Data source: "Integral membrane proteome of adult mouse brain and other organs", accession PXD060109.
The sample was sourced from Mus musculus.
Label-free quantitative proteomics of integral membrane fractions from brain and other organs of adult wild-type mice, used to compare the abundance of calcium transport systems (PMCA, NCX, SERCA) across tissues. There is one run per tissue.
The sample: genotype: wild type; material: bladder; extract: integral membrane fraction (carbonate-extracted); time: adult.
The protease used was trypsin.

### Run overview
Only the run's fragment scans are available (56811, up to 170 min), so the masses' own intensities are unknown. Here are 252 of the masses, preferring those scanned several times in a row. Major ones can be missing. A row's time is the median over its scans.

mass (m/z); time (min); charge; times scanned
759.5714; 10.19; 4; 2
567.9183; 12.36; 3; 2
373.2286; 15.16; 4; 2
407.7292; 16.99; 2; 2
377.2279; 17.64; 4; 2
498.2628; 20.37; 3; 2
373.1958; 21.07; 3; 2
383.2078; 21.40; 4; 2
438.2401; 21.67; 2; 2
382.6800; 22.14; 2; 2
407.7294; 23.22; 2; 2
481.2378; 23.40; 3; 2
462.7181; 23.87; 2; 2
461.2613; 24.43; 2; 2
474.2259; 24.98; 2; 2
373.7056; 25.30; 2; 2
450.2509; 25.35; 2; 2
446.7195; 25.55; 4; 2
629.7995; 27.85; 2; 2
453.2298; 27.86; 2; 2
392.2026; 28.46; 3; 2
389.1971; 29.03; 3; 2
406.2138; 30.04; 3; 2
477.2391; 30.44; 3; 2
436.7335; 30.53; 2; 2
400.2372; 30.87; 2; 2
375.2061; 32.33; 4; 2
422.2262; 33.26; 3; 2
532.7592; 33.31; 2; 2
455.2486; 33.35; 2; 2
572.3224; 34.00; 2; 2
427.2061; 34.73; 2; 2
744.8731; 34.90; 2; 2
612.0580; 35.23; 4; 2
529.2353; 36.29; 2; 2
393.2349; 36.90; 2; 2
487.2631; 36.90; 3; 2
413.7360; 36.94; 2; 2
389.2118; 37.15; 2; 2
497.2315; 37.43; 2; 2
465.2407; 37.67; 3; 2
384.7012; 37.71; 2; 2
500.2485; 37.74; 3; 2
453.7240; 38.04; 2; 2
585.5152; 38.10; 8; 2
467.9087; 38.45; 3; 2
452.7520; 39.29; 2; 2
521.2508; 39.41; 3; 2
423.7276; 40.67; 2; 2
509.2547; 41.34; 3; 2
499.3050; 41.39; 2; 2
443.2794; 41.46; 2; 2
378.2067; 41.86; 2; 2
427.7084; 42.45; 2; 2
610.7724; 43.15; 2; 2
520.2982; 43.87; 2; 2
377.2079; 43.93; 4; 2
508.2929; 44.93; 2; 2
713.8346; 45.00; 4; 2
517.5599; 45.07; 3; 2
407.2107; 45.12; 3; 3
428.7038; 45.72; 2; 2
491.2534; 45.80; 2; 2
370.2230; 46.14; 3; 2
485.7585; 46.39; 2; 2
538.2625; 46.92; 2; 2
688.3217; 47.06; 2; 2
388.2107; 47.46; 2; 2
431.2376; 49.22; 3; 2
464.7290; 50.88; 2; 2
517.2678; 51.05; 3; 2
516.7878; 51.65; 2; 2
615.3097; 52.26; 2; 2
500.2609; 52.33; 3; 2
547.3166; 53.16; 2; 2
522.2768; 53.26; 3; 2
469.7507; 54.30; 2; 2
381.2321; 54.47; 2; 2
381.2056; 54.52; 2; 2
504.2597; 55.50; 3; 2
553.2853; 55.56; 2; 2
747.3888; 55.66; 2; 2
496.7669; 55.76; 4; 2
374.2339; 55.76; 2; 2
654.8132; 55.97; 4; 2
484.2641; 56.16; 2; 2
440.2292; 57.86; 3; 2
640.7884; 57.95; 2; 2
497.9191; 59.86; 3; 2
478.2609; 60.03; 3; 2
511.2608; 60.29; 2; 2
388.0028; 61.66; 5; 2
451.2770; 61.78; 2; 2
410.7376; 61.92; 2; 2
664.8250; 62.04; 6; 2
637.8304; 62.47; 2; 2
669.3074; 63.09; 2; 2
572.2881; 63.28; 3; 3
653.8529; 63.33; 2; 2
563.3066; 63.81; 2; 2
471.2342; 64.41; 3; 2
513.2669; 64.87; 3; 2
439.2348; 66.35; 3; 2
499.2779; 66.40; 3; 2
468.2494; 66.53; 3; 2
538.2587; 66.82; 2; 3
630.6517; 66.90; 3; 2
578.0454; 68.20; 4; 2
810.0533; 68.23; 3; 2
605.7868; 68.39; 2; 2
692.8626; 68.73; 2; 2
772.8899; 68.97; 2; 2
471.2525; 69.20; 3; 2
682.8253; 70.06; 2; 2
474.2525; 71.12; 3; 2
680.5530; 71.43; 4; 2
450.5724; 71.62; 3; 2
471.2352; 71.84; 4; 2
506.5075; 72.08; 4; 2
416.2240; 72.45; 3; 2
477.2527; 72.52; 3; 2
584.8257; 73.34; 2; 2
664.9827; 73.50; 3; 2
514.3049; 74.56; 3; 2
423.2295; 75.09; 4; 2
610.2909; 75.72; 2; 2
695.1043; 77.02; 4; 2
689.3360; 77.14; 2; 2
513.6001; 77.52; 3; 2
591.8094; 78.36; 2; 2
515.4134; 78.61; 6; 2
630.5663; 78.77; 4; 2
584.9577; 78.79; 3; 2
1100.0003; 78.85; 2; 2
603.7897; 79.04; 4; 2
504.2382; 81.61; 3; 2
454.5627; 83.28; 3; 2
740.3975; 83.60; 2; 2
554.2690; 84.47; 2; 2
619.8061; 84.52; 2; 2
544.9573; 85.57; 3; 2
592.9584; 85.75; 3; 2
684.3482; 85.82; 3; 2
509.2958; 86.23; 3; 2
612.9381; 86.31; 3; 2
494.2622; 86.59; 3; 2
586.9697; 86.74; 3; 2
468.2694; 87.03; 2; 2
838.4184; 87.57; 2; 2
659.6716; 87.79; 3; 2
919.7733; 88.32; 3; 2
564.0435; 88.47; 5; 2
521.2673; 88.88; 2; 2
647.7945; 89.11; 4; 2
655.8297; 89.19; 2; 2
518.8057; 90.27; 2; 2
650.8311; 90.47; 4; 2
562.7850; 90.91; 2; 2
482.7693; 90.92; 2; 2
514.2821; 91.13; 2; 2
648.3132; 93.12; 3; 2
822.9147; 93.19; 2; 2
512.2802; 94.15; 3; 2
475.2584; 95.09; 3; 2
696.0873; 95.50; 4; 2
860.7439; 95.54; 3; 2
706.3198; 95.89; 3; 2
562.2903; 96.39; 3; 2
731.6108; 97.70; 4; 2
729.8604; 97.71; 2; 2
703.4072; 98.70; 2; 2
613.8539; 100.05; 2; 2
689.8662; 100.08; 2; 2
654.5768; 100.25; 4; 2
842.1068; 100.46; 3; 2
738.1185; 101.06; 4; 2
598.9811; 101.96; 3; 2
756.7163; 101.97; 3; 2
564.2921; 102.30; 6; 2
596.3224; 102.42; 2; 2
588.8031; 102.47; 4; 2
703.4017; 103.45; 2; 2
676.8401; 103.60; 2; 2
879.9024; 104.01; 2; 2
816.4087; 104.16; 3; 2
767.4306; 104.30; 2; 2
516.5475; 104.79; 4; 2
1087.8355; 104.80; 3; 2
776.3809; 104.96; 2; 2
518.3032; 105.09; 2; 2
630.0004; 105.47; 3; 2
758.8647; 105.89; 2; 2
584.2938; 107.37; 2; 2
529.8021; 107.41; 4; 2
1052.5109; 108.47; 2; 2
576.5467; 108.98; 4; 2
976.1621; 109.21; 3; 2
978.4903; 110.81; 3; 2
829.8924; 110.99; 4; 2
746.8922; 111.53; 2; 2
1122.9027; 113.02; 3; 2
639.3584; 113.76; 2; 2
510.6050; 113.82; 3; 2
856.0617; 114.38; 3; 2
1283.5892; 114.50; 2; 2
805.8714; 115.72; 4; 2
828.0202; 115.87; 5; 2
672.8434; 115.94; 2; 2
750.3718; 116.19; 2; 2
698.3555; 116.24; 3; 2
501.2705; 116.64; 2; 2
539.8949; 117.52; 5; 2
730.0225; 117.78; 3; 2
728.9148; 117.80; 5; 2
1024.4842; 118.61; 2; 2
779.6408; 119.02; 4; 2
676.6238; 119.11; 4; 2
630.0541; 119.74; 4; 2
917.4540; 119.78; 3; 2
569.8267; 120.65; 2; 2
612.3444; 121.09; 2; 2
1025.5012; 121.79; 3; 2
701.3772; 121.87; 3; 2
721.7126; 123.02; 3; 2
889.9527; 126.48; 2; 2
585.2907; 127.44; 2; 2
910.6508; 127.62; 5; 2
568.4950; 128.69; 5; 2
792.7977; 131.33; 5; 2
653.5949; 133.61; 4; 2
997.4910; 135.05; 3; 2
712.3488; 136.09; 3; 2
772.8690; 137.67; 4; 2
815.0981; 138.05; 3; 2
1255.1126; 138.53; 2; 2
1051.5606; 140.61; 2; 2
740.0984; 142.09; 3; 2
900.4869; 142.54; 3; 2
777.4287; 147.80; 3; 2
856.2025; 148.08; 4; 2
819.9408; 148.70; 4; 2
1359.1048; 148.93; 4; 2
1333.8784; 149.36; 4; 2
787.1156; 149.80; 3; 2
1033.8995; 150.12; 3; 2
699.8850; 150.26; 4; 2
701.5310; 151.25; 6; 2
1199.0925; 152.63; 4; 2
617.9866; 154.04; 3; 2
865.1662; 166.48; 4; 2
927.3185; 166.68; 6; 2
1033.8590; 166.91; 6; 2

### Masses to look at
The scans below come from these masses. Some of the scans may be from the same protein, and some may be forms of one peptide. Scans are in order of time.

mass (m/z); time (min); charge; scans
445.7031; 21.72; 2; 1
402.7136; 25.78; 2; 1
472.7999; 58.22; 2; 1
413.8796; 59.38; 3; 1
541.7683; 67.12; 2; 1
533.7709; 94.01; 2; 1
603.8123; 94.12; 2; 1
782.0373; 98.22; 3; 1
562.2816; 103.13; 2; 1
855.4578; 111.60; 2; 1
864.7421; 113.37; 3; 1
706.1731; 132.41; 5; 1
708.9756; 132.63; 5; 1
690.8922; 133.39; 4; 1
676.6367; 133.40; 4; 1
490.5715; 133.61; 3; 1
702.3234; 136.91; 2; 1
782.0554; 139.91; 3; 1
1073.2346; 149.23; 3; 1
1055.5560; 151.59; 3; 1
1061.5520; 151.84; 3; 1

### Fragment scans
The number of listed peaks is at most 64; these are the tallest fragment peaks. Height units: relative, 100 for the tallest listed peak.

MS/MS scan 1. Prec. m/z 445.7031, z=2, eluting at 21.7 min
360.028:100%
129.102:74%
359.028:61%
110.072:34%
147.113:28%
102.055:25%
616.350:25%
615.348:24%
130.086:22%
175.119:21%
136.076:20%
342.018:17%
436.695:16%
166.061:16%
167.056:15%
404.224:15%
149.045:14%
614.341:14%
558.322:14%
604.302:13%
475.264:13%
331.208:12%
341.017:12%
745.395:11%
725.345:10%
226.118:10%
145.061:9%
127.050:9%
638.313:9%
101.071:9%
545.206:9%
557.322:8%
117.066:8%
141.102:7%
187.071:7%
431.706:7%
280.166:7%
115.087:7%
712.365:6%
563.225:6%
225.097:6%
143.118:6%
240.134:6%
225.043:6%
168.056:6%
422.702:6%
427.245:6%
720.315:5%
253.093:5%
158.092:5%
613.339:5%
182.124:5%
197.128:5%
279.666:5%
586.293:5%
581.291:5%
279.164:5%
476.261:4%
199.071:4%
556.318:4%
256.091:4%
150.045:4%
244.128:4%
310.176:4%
Proposed sequence: [+27.9949]-HSGPSSYK (confidence 85%); else none of these (confidence 15%)
Assigned peaks:
ion	m/z
y1	147.11
y2	310.18
y5	581.29
y6	638.31
y7	725.35
b1	166.06
b2	253.09
y1-H2O	129.10
y1-NH3	130.09
b6-H2O	563.23
a2	225.10
p-H2O(2+)	436.70
immonium H	110.07
immonium Y	136.08

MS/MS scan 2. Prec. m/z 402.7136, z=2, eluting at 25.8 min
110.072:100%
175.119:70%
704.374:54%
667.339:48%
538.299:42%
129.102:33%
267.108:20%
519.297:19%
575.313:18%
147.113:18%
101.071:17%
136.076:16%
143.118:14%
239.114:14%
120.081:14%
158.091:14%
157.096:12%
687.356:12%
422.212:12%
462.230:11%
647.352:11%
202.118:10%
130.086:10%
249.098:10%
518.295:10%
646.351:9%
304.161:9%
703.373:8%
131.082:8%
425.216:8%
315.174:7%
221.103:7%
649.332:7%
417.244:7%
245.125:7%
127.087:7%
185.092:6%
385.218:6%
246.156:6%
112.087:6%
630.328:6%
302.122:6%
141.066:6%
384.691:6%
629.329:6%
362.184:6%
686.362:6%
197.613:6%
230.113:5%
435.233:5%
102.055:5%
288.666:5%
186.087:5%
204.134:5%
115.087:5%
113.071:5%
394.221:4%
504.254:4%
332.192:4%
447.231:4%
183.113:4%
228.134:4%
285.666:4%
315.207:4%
Proposed sequence: TGAIS[+27.9949]TAR (confidence 40%); else SAAIASER (confidence 30%); else TGAIST[+27.9949]AR (confidence 20%)
Assigned peaks for the first candidate:
ion	m/z
y1	175.12
y2	246.16
y4	462.23
y5	575.31
y6	646.35
y7	703.37
b3	230.11
y1-NH3	158.09
y6-NH3	629.33
b2-H2O	141.07
a2	131.08
a3	202.12
immonium R-NH3	112.09

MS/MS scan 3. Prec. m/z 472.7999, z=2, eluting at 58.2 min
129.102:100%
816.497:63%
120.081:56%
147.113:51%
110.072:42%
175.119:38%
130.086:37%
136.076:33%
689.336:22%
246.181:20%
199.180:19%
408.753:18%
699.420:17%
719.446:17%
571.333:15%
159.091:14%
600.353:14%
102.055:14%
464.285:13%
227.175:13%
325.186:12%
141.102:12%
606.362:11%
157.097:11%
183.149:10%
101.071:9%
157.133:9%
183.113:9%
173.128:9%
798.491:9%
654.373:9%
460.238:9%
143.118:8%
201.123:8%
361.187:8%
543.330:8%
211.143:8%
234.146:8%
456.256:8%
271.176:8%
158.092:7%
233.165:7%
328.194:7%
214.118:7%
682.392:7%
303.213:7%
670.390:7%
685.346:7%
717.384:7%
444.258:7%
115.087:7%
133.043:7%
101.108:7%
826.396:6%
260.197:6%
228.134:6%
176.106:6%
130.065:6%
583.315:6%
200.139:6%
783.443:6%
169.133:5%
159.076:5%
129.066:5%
Proposed sequence: KPLNFVVK (confidence 99%)
Assigned peaks:
ion	m/z
y1	147.11
y2	246.18
y5	606.36
y6	719.45
y7	816.50
y7(2+)	408.75
b5	600.35
b6	699.42
b7	798.49
y1-H2O	129.10
y1-NH3	130.09
b6-NH3	682.39
a1	101.11
p-NH3(2+)	464.29
internal-PLN	325.19
internal-NFV	361.19
internal-PLNFVV	670.39
immonium F	120.08

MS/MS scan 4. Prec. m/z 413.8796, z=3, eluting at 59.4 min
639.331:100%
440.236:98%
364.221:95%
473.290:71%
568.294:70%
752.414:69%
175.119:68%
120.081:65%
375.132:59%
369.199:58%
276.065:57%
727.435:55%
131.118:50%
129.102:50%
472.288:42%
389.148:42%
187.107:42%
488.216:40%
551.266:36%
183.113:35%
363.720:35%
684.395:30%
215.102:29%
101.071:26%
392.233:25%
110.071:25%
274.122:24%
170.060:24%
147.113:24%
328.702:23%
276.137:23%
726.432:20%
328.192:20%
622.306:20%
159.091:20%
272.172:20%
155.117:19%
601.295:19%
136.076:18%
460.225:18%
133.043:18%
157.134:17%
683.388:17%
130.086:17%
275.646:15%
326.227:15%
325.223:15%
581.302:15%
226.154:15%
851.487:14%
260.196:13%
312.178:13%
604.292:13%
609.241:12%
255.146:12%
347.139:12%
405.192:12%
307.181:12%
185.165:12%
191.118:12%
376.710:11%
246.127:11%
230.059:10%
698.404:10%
Proposed sequence: LC[+57.0215]DVLAQAGHR (confidence 99%)
Assigned peaks:
ion	m/z
y1	175.12
y2	312.18
y3	369.20
y4	440.24
y5	568.29
y6	639.33
y7	752.41
y7(2+)	376.71
y8	851.49
b2	274.12
b3	389.15
b4	488.22
b5	601.30
y5-NH3	551.27
y5-NH3(2+)	276.14
y6-NH3	622.31
a2	246.13
a4	460.23
internal-C[+57.0215]DV	375.13
immonium Q	101.07
immonium H	110.07
immonium C(cam)	133.04

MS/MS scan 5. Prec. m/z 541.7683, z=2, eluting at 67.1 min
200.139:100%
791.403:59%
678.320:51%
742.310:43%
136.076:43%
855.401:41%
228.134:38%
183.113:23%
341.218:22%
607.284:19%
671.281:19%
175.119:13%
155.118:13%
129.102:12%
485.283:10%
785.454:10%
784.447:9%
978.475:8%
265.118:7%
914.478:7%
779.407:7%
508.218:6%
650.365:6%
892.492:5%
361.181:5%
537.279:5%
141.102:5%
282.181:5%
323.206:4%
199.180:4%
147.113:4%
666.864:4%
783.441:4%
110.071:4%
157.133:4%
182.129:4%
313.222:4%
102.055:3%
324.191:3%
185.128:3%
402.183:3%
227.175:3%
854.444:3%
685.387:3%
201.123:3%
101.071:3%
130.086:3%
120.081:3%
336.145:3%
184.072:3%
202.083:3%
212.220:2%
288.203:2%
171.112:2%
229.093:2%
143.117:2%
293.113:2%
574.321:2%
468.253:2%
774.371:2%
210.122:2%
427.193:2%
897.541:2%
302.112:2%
Proposed sequence: NLLAYM[+15.9949]GER (confidence 99%)
Assigned peaks:
ion	m/z
y1	175.12
y3	361.18
y4	508.22
y5	671.28
y5(2+)	336.15
y7	855.40
b2	228.13
b3	341.22
y5-CH4SO	607.28
y6-CH4SO	678.32
y7-CH4SO	791.40
b2-H2O	210.12
b3-H2O	323.21
b3-NH3	324.19
a2	200.14
a3	313.22
internal-LA-CO	157.13
internal-LA	185.13
internal-LL-CO	199.18
internal-LL	227.18
immonium E	102.06
immonium Y	136.08

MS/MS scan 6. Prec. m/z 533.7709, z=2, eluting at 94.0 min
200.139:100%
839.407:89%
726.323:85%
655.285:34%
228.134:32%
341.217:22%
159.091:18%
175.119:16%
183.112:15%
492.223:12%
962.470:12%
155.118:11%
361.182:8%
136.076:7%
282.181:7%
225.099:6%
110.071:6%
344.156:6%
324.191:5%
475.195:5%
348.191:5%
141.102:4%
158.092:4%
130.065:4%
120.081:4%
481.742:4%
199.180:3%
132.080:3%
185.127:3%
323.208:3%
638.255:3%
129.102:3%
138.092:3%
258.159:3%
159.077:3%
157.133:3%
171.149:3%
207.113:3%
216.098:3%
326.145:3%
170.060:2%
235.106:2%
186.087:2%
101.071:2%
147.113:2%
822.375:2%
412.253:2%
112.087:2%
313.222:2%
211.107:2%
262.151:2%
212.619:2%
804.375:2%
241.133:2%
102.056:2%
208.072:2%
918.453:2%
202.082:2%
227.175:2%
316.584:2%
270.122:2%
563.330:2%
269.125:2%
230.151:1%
Relative to scan 5, the neutral mass is about 15.99 Da lighter. Shared peaks include scan 5's b2, b3, y1 and y3. Moved by the same mass: scan 5's y4 to 492.22, y5 to 655.29, y7 to 839.41.
Proposed sequence: NLLAYMGER (confidence 99%)
Assigned peaks:
ion	m/z
y1	175.12
y3	361.18
y4	492.22
y5	655.29
y6	726.32
y7	839.41
b2	228.13
b3	341.22
b4	412.25
y1-NH3	158.09
y3-NH3	344.16
y4-NH3	475.20
y5-NH3	638.26
y7-NH3	822.38
b2-NH3	211.11
b3-H2O	323.21
b3-NH3	324.19
a2	200.14
a3	313.22
internal-LA-CO	157.13
internal-LA	185.13
internal-LL-CO	199.18
internal-AY-CO	207.11
internal-LL	227.18
internal-AY	235.11
internal-LAY	348.19
immonium E	102.06
immonium R-NH3	112.09
immonium Y	136.08

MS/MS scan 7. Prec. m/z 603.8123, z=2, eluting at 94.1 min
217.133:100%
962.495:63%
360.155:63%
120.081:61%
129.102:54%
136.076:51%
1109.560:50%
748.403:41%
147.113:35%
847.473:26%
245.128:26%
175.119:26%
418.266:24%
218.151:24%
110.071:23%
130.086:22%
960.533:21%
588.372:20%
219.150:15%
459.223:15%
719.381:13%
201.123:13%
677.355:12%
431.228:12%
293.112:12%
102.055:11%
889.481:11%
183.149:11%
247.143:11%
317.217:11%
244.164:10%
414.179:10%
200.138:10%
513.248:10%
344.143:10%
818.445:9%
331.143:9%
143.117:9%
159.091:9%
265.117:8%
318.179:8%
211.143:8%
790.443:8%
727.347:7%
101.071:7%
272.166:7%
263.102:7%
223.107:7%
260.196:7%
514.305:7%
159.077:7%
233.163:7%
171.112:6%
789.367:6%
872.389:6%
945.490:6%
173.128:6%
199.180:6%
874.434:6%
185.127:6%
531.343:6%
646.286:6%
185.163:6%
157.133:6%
Proposed sequence: PFDVC[+57.0215]GLTVAK (confidence 99%)
Assigned peaks:
ion	m/z
y1	147.11
y2	218.15
y3	317.22
y4	418.27
y5	531.34
y6	588.37
y7	748.40
y8	847.47
y9	962.50
y10	1109.56
b2	245.13
b3	360.16
b4	459.22
b7	789.37
y1-H2O	129.10
y1-NH3	130.09
y2-H2O	200.14
y2-NH3	201.12
b8-H2O	872.39
a2	217.13
a4	431.23
internal-GL-CO	143.12
internal-GL	171.11
internal-FD	263.10
internal-C[+57.0215]GL	331.14
immonium F	120.08

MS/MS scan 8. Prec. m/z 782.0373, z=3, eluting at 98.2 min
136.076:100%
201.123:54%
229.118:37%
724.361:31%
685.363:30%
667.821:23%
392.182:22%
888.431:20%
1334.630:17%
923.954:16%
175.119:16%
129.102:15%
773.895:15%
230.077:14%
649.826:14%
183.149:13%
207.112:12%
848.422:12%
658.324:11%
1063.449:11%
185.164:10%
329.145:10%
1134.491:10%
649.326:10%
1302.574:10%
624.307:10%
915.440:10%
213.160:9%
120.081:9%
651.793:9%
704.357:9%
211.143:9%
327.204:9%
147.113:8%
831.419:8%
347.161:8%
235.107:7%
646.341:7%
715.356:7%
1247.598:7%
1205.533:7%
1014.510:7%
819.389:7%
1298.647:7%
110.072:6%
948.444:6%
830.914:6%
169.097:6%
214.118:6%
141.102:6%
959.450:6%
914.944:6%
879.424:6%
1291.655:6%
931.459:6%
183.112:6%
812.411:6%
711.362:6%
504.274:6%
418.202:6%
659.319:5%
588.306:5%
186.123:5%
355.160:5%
Proposed sequence: LC[+57.0215]GVEVPLSSPAADEDAETEVR (confidence 90%)
Assigned peaks:
ion	m/z
y1	175.12
y4	504.27
y6	704.36
y7	819.39
y8	948.44
y9	1063.45
y10	1134.49
y11	1205.53
y12	1302.57
y12(2+)	651.79
b6	658.32

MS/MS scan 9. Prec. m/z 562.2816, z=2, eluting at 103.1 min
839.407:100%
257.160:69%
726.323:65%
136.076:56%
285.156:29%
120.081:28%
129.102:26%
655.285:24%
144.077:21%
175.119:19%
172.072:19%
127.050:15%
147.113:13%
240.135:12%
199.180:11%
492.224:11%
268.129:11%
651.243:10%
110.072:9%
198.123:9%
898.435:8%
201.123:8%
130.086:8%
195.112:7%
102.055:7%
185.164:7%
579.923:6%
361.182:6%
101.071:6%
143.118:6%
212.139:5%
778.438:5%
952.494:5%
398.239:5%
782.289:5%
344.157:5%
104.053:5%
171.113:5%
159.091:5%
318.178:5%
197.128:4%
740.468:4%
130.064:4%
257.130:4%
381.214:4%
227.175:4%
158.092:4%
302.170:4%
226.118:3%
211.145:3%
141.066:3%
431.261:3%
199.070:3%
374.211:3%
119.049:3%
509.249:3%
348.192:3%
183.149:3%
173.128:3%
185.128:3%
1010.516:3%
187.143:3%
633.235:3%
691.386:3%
Compared with scan 6, this peptide measures about 57.02 Da heavier. Recurring here: scan 6's y1, y3, y4, y5, y6 and y7. Moved by the same mass: that scan's b2 to 285.16, b3 to 398.24.
Proposed sequence: [+57.0215]-NLLAYMGER (confidence 85%); else none of these (confidence 15%)
Assigned peaks:
ion	m/z
y1	175.12
y3	361.18
y4	492.22
y5	655.29
y6	726.32
y7	839.41
y8	952.49
b1	172.07
b2	285.16
b3	398.24
y1-NH3	158.09
y3-NH3	344.16
b2-NH3	268.13
b3-NH3	381.21
a1	144.08
a2	257.16
internal-LA	185.13
internal-LL-CO	199.18
internal-LL	227.18
internal-LAY	348.19
immonium E	102.06
immonium M	104.05
immonium Y	136.08

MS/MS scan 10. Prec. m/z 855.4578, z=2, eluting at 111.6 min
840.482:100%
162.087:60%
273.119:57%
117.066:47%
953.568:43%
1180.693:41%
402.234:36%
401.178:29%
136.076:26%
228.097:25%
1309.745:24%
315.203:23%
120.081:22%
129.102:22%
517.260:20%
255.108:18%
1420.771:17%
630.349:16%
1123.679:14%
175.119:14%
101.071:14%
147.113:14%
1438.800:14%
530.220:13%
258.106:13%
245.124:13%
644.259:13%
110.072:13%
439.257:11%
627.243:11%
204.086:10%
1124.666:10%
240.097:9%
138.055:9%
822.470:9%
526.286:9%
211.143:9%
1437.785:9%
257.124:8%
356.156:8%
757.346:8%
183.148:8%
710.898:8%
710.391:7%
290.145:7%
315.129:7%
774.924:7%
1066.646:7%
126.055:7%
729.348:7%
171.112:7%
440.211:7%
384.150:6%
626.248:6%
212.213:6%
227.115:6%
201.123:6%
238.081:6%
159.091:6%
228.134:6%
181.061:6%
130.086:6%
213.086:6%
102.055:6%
Proposed sequence: [+57.0215]-SQQEGGILPLLDSPAK (confidence 70%); else none of these (confidence 30%)
Assigned peaks:
ion	m/z
y1	147.11
y3	315.20
y4	402.23
y5	517.26
y6	630.35
y8	840.48
y9	953.57
y10	1066.65
y11	1123.68
y12	1180.69
y13	1309.75
y14	1437.79
b2	273.12
b3	401.18
b4	530.22
b6	644.26
b7	757.35
y1-H2O	129.10
y1-NH3	130.09
y2-NH3	201.12
y8-H2O	822.47
y14-NH3	1420.77
y14-H2O(2+)	710.39
y15-NH3(2+)	774.92
b2-H2O	255.11
b3-NH3	384.15
b6-H2O	626.25
b6-NH3	627.24
a1	117.07
a2	245.12
a7	729.35
internal-GI	171.11
internal-LP-CO	183.15
internal-LP	211.14
internal-GGI	228.13
internal-QE-H2O	240.10
internal-QQ	257.12
internal-QE	258.11
internal-QEG	315.13
internal-PLLD	439.26
internal-PLLDS	526.29
immonium Q	101.07
immonium E	102.06
y14-H2O(2+) 13C	710.90
y14 13C	1438.80

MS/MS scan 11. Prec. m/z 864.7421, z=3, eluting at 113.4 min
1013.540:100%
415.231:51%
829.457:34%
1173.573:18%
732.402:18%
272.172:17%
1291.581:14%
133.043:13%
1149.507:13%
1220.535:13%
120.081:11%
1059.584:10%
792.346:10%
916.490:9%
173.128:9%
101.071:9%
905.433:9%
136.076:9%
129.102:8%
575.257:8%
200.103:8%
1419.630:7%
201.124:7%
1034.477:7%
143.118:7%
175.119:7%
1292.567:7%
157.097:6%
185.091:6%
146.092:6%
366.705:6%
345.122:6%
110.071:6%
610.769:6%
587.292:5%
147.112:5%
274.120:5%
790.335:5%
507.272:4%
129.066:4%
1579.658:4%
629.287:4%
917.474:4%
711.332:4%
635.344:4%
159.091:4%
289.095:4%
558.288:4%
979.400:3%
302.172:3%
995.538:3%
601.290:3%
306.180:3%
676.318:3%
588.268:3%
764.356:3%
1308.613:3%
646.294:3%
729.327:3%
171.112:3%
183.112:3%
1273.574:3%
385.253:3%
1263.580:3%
Proposed sequence: GIFC[+71.0371]HYLEDAAQC[+57.0215]PSPPSYIPR (confidence 70%); else none of these (confidence 30%)
Assigned peaks:
ion	m/z
y1	175.12
y2	272.17
y3	385.25
y5	635.34
y6	732.40
y6(2+)	366.71
y7	829.46
y7(2+)	415.23
y8	916.49
y9	1013.54
y9(2+)	507.27
y10	1173.57
y10(2+)	587.29
b2	171.11
b5	629.29
b6	792.35
b7	905.43
b8	1034.48
b9	1149.51
b9(2+)	575.26
b10	1220.54
b10(2+)	610.77
b11	1291.58
b11(2+)	646.29
b12	1419.63
b13	1579.66
b13(2+)	790.34
y9-H2O	995.54
b11-H2O	1273.57
a2	143.12
a5	601.29
a6	764.36
a11	1263.58
internal-PS-CO	157.10
internal-PS	185.09
internal-AQ	200.10
internal-QC[+57.0215]	289.10
internal-C[+57.0215]PS	345.12
internal-PPSYI	558.29
immonium Q	101.07
immonium H	110.07
immonium F	120.08
immonium C(cam)	133.04
immonium Y	136.08

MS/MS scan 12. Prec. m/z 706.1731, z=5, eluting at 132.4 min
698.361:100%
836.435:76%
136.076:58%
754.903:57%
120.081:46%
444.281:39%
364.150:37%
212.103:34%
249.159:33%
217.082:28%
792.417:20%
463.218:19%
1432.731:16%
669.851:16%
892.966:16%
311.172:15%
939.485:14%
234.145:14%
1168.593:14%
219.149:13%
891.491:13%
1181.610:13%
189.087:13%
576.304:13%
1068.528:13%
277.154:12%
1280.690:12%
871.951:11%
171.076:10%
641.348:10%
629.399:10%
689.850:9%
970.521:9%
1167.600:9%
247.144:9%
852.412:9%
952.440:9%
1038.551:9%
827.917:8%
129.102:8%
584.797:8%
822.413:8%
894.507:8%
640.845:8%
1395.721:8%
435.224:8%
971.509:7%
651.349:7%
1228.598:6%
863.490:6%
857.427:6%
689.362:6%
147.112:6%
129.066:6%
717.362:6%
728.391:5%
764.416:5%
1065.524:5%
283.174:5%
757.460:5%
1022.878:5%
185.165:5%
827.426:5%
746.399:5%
Proposed sequence: TDFVLEFPRPVMPNVIYIGGINC[+57.0215]HQGKPLSK (confidence 99%)
Assigned peaks:
ion	m/z
y1	147.11
y2	234.15
y4	444.28
y6	629.40
y7	757.46
y8	894.51
y10	1168.59
y10(2+)	584.80
y11(2+)	641.35
y12(2+)	669.85
y13	1395.72
y13(2+)	698.36
y14(2+)	754.90
y15(2+)	836.44
b2	217.08
b3	364.15
b4	463.22
b5	576.30
b7	852.41
b11(2+)	651.35
b12	1432.73
b14(2+)	822.41
b15(2+)	871.95
y1-H2O	129.10
y13-H2O(2+)	689.36
y13-NH3(2+)	689.85
y15-H2O(2+)	827.43
y15-NH3(2+)	827.92
y23-H2O(2+)	1280.69
a2	189.09
a4	435.22
internal-PN	212.10
internal-FV-CO	219.15
internal-FV	247.14
internal-IY-CO	249.16
internal-IY	277.15
internal-GKP	283.17
internal-PNV	311.17
immonium F	120.08
immonium Y	136.08

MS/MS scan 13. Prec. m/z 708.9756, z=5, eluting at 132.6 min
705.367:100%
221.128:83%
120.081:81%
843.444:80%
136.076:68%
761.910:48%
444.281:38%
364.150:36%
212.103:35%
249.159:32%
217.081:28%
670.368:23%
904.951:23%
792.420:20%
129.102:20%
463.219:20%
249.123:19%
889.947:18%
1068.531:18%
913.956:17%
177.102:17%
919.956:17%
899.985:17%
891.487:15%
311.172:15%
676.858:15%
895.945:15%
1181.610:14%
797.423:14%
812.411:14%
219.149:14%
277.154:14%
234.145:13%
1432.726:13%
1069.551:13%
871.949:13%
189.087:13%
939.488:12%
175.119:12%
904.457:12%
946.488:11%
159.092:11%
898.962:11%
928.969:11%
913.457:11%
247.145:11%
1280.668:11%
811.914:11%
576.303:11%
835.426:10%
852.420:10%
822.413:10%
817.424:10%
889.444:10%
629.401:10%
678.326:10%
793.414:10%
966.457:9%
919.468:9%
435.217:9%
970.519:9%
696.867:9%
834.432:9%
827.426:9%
Against scan 12, this peptide measures about 14.01 Da heavier. Recurring here: scan 12's b5, b7, b12, b14(2+), b15(2+), y2, y4 and y6. Moved by the same mass, divided by the ion's charge: scan 12's y12(2+) to 676.86, y13(2+) to 705.37, y14(2+) to 761.91, y15(2+) to 843.44.
Proposed sequence: TDFVLEFPRPVMPNVIYIGGINC[+71.0371]HQGKPLSK (confidence 65%); else none of these (confidence 35%)
Assigned peaks:
ion	m/z
y2	234.15
y4	444.28
y6	629.40
y12(2+)	676.86
y13(2+)	705.37
y14(2+)	761.91
y15(2+)	843.44
y16(2+)	899.99
b2	217.08
b3	364.15
b4	463.22
b5	576.30
b7	852.42
b12	1432.73
b14(2+)	822.41
b15(2+)	871.95
y1-H2O	129.10
y15-H2O(2+)	834.43
a2	189.09
internal-PN	212.10
internal-FV-CO	219.15
internal-FV	247.15
internal-IY-CO	249.16
internal-IY	277.15
internal-PNV	311.17
immonium F	120.08
immonium Y	136.08

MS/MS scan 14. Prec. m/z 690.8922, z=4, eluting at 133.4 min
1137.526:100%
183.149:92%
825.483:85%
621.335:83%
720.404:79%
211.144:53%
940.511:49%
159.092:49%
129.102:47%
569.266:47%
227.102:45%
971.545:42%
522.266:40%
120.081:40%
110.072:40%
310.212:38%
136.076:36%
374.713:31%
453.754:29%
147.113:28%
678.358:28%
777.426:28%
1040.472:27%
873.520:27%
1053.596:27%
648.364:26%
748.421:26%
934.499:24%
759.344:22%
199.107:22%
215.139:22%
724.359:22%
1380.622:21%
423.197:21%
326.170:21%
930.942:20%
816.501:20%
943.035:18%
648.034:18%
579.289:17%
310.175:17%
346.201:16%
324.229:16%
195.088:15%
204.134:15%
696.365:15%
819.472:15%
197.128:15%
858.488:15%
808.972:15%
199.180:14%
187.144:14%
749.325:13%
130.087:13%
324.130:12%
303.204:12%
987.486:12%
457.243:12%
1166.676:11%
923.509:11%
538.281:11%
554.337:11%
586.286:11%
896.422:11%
Proposed sequence: GHEVVVVVPEVSWQLTK[+57.0215]PLNFVVK (confidence 25%); else none of these (confidence 75%)
Assigned peaks:
ion	m/z
y1	147.11
y7	816.50
y14(2+)	858.49
y16(2+)	971.55
y16(3+)	648.03
b2	195.09
b3	324.13
b4	423.20
b5	522.27
b6	621.34
b7	720.40
b8	819.47
y1-H2O	129.10
y1-NH3	130.09
internal-VPE	326.17
immonium H	110.07
immonium F	120.08
immonium W	159.09
y16(3+) 13C	648.36

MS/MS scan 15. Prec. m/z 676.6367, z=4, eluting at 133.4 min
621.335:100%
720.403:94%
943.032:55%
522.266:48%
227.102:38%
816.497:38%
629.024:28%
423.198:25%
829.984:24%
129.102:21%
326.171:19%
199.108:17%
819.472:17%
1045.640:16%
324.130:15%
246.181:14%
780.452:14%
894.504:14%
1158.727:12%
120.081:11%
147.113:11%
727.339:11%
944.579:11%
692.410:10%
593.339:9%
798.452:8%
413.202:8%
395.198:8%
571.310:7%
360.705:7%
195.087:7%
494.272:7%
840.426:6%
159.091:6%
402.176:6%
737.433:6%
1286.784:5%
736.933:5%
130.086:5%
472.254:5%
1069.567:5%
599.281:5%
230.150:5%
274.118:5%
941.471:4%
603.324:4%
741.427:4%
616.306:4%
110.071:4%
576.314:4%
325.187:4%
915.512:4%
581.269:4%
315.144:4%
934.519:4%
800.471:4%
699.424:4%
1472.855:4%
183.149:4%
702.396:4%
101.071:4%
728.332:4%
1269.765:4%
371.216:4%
Against scan 3, the neutral mass is about 1758.93 Da heavier. The peaks in common include that scan's y1, y2 and y7.
Proposed sequence: GHEVVVVVPEVSWQLTKPLNFVVK (confidence 99%)
Assigned peaks:
ion	m/z
y1	147.11
y2	246.18
y7	816.50
y9	1045.64
y10	1158.73
y11	1286.78
y12	1472.86
y12(2+)	736.93
y13(2+)	780.45
y14(2+)	829.98
y15(2+)	894.50
y16(2+)	943.03
y16(3+)	629.02
b2	195.09
b3	324.13
b4	423.20
b5	522.27
b6	621.34
b7	720.40
b7(2+)	360.71
b8	819.47
y1-H2O	129.10
y1-NH3	130.09
y11-NH3	1269.77
y16-NH3(2+)	934.52
b6-H2O	603.32
b7-H2O	702.40
a5	494.27
a6	593.34
a7	692.41
internal-PE-CO	199.11
internal-PE	227.10
internal-TK	230.15
internal-SW	274.12
internal-WQ	315.14
internal-PLN	325.19
internal-VPE	326.17
internal-SWQ	402.18
internal-PEVS	413.20
internal-PLNF	472.25
internal-PEVSW	599.28
internal-PEVSWQ	727.34
immonium Q	101.07
immonium H	110.07
immonium F	120.08
immonium W	159.09
y12(2+) 13C	737.43

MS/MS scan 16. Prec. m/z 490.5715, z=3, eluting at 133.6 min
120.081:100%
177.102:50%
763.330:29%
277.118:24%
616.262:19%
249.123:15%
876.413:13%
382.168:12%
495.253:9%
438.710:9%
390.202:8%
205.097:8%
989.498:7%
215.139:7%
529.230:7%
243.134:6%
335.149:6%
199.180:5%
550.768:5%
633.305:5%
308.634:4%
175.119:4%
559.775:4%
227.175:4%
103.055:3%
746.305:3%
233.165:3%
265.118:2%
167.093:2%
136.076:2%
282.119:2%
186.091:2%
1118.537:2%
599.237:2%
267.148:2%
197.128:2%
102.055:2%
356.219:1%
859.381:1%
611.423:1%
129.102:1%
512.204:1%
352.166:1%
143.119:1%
Proposed sequence: GFFELLFSH[+57.0215]C[+57.0215]R (confidence 90%)
Assigned peaks:
ion	m/z
y1	175.12
y2	335.15
y3	529.23
y3(2+)	265.12
y4	616.26
y4(2+)	308.63
y5	763.33
y5(2+)	382.17
y6	876.41
y6(2+)	438.71
y7	989.50
y7(2+)	495.25
y8	1118.54
y8(2+)	559.78
y9(2+)	633.31
b2	205.10
b3	352.17
y3-NH3	512.20
y4-NH3	599.24
y5-NH3	746.31
y6-NH3	859.38
y8-H2O(2+)	550.77
a2	177.10
internal-LL-CO	199.18
internal-EL-CO	215.14
internal-LL	227.18
internal-EL	243.13
internal-FE-CO	249.12
internal-FE	277.12
internal-SH[+57.0215]	282.12
internal-ELL	356.22
internal-FEL	390.20
immonium E	102.06
immonium F	120.08

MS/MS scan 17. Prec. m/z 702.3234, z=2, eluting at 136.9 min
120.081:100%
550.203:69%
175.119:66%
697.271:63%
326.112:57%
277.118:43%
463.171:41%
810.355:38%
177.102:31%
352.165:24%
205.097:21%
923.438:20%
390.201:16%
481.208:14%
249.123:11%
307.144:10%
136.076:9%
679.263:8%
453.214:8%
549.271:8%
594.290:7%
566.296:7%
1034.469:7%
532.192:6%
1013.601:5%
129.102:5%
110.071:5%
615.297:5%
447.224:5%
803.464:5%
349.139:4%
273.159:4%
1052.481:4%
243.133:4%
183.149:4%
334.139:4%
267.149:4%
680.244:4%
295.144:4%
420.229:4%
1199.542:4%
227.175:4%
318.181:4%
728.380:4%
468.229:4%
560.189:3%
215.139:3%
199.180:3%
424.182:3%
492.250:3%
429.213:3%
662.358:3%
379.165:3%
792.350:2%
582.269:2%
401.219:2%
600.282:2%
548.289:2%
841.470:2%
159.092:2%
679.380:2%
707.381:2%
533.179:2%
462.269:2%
Relative to scan 16, this peptide measures about 66.06 Da lighter. Shared peaks include scan 16's b2, b3 and y1. Shifted by that mass, divided by the ion's charge: scan 16's y3 to 463.17, y4 to 550.20, y5 to 697.27, y5(2+) to 349.14, y6 to 810.36.
Proposed sequence: GFFELLFSHC[+47.9847]R (confidence 90%)
Assigned peaks:
ion	m/z
y1	175.12
y2	326.11
y3	463.17
y4	550.20
y5	697.27
y5(2+)	349.14
y6	810.36
y7	923.44
y8	1052.48
y9	1199.54
y9(2+)	600.28
b2	205.10
b3	352.17
b4	481.21
b5	594.29
b6	707.38
y4-H2O	532.19
y4-NH3	533.18
y5-H2O	679.26
y5-NH3	680.24
y6-H2O	792.35
y7-H2O(2+)	453.21
y8-H2O	1034.47
a2	177.10
a5	566.30
a6	679.38
internal-LL-CO	199.18
internal-EL-CO	215.14
internal-LL	227.18
internal-EL	243.13
internal-FE-CO	249.12
internal-FF-CO	267.15
internal-FE	277.12
internal-FF	295.14
internal-FEL	390.20
immonium H	110.07
immonium F	120.08

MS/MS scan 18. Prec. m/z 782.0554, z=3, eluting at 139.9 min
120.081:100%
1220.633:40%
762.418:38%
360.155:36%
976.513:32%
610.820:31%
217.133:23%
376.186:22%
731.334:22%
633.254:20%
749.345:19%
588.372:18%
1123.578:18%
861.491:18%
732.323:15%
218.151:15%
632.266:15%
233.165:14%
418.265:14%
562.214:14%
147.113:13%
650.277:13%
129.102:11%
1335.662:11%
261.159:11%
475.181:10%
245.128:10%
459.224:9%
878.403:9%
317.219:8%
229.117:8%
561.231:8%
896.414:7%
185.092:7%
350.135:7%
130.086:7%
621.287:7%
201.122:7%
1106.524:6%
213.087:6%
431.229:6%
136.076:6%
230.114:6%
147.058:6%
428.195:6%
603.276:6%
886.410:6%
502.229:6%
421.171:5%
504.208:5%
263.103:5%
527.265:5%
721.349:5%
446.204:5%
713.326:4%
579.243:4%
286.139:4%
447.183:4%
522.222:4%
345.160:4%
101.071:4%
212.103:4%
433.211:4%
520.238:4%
Relative to scan 7, the neutral mass is about 1137.53 Da heavier. Recurring here: that scan's y1, y2, y3, y4 and y6.
Proposed sequence: QTSFDAVFLDPFDVC[+71.0371]GLTVAK (confidence 90%)
Assigned peaks:
ion	m/z
y1	147.11
y2	218.15
y3	317.22
y4	418.27
y6	588.37
y7	762.42
y8	861.49
y9	976.51
y10	1123.58
y11	1220.63
y11(2+)	610.82
y12	1335.66
b2	230.11
b5	579.24
b6	650.28
b7	749.35
b8	896.41
y1-H2O	129.10
y1-NH3	130.09
y2-NH3	201.12
b2-H2O	212.10
b2-NH3	213.09
b4-H2O	446.20
b4-NH3	447.18
b5-H2O	561.23
b5-NH3	562.21
b6-H2O	632.27
b6-NH3	633.25
b7-H2O	731.33
b7-NH3	732.32
b8-H2O	878.40
b10-H2O	1106.52
a1	101.07
a7	721.35
internal-PF-CO	217.13
internal-LD	229.12
internal-FL-CO	233.17
internal-PF	245.13
internal-FL	261.16
internal-FD	263.10
internal-DAV	286.14
internal-C[+71.0371]GL	345.16
internal-SFD	350.14
internal-DPF	360.16
internal-FLD	376.19
internal-SFDA	421.17
internal-FDAV	433.21
internal-PFDV	459.22
internal-DPFD	475.18
immonium F	120.08

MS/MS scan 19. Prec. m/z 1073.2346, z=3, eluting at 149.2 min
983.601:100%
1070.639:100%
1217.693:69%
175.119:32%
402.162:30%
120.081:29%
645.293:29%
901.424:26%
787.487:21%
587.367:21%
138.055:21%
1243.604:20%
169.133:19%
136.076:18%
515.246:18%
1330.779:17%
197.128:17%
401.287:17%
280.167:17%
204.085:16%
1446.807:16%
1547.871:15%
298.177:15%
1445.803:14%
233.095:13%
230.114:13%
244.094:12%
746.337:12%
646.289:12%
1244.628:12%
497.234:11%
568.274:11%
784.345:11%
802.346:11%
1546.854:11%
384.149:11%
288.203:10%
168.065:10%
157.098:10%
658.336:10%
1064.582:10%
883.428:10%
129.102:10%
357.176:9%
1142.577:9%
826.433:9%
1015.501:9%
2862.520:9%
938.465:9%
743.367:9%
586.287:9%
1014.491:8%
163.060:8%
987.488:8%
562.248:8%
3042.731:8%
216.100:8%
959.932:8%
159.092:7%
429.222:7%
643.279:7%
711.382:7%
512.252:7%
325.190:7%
Proposed sequence: SAAD[+57.0215]IASEVLQTPVTMTDLFSPVSIWLLR (confidence 65%); else [+57.0215]-SAADIASEVLQTPVTMTDLFSPVSIWLLR (confidence 5%); else none of these (confidence 30%)
The fragments leave the site open.
Assigned peaks for the first candidate:
ion	m/z
y1	175.12
y2	288.20
y3	401.29
y4	587.37
y6	787.49
y8	983.60
y9	1070.64
y10	1217.69
y11	1330.78
y12	1445.80
y13	1546.85
b3	230.11
b4	402.16
b5	515.25
b6	586.29
b8	802.35
b9	901.42
b10	1014.49
b11	1142.58
b12	1243.60
b4-H2O	384.15
b5-H2O	497.23
b6-H2O	568.27
b8-H2O	784.35
b9-H2O	883.43
internal-PV-CO	169.13
internal-PV	197.13
internal-TM	233.10
internal-AD[+57.0215]	244.09
internal-TPV-H2O	280.17
internal-TPV	298.18
internal-AD[+57.0215]I	357.18
internal-PVTMTD	645.29
immonium F	120.08
immonium W	159.09
b10 13C	1015.50
y12 13C	1446.81

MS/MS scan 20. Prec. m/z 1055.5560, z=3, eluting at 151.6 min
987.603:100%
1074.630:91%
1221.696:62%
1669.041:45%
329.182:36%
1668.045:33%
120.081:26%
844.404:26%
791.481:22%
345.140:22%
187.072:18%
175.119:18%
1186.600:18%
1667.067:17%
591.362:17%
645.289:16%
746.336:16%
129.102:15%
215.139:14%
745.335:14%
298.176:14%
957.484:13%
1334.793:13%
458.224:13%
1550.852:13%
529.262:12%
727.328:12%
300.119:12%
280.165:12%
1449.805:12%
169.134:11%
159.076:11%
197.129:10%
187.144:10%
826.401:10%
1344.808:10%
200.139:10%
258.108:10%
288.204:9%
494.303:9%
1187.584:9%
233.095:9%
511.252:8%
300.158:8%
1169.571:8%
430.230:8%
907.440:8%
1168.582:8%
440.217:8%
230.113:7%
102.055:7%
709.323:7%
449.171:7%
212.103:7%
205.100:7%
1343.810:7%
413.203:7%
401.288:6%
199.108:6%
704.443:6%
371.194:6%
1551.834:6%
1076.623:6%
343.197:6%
Proposed sequence: SAADIASEVLQTPVTMTDLFSPVSIW[+3.9949]LLR (confidence 90%)
Assigned peaks:
ion	m/z
y1	175.12
y2	288.20
y3	401.29
y4	591.36
y5	704.44
y6	791.48
y8	987.60
y8(2+)	494.30
y9	1074.63
y10	1221.70
y11	1334.79
y12	1449.81
y13	1550.85
b2	159.08
b3	230.11
b4	345.14
b5	458.22
b6	529.26
b8	745.34
b9	844.40
b10	957.48
b12	1186.60
b3-H2O	212.10
b5-H2O	440.22
b6-H2O	511.25
b8-H2O	727.33
b9-H2O	826.40
b12-H2O	1168.58
b12-NH3	1169.57
a5	430.23
internal-PV-CO	169.13
internal-AD	187.07
internal-PV	197.13
internal-TP	199.11
internal-TM-CO	205.10
internal-TM	233.10
internal-AAD	258.11
internal-TPV-H2O	280.17
internal-TPV	298.18
internal-ADI	300.16
internal-LQT	343.20
internal-AADI	371.19
internal-TMTD	449.17
internal-PVTMTD	645.29
immonium E	102.06
immonium F	120.08

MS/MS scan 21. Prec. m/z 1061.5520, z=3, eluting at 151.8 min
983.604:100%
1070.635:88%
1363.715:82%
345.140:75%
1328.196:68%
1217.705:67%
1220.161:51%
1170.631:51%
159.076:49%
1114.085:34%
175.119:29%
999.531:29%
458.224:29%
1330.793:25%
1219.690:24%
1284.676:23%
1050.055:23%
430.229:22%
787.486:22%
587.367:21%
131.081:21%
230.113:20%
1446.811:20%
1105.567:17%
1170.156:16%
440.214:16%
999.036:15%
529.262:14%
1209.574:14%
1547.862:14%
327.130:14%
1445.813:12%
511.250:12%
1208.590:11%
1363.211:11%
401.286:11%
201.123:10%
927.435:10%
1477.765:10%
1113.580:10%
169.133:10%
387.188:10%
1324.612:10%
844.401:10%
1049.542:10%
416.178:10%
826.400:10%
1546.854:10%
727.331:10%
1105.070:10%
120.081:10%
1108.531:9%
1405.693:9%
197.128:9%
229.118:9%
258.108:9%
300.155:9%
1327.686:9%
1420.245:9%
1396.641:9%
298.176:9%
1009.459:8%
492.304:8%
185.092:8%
Proposed sequence: no reliable match

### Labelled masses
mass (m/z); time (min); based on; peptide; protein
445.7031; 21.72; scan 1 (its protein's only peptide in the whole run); [+27.9949]-HSGPSSYK; Fhl1 (rests on one peptide)
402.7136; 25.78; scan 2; TGAIS[+27.9949]TAR (only a guess); Suox, if the peptide is right
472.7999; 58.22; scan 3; KPLNFVVK; Ugt1a7
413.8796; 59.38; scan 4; LC[+57.0215]DVLAQAGHR; Suox
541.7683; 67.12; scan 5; NLLAYM[+15.9949]GER; Ugt1a7
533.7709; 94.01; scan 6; NLLAYMGER; Ugt1a7
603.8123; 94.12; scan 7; PFDVC[+57.0215]GLTVAK; Ugt1a7
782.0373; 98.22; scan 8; LC[+57.0215]GVEVPLSSPAADEDAETEVR; Sgpp1
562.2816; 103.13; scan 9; [+57.0215]-NLLAYMGER; Ugt1a7
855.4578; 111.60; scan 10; [+57.0215]-SQQEGGILPLLDSPAK (uncertain); Ugt1a7, if the peptide is right
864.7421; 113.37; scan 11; GIFC[+71.0371]HYLEDAAQC[+57.0215]PSPPSYIPR (uncertain); Ugt1a7, if the peptide is right
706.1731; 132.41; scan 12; TDFVLEFPRPVMPNVIYIGGINC[+57.0215]HQGKPLSK; Ugt1a7
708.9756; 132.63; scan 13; TDFVLEFPRPVMPNVIYIGGINC[+71.0371]HQGKPLSK (uncertain); Ugt1a7, if the peptide is right
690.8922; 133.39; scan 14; GHEVVVVVPEVSWQLTK[+57.0215]PLNFVVK (only a guess); Ugt1a7, if the peptide is right
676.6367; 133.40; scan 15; GHEVVVVVPEVSWQLTKPLNFVVK; Ugt1a7
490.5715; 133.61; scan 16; GFFELLFSH[+57.0215]C[+57.0215]R; Ugt1a7
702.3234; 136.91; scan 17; GFFELLFSHC[+47.9847]R; Ugt1a7
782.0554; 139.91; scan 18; QTSFDAVFLDPFDVC[+71.0371]GLTVAK; Ugt1a7
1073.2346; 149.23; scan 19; SAAD[+57.0215]IASEVLQTPVTMTDLFSPVSIWLLR (uncertain); Ugt1a7, if the peptide is right
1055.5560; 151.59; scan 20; SAADIASEVLQTPVTMTDLFSPVSIW[+3.9949]LLR; Ugt1a7
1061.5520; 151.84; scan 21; not assigned; -

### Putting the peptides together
- Scans 3, 5, 6, 7, 9, 12, 15, 16, 17, 18 and 20: 8 peptides of UDP-glucuronosyltransferase 1A7 (Ugt1a7, Q6ZQM8). These scans cover residues 52-75, 116-126, 140-160, 210-218 and 227-286 of its 531 residues. Scans 10, 11, 13, 14 and 19 may belong here too.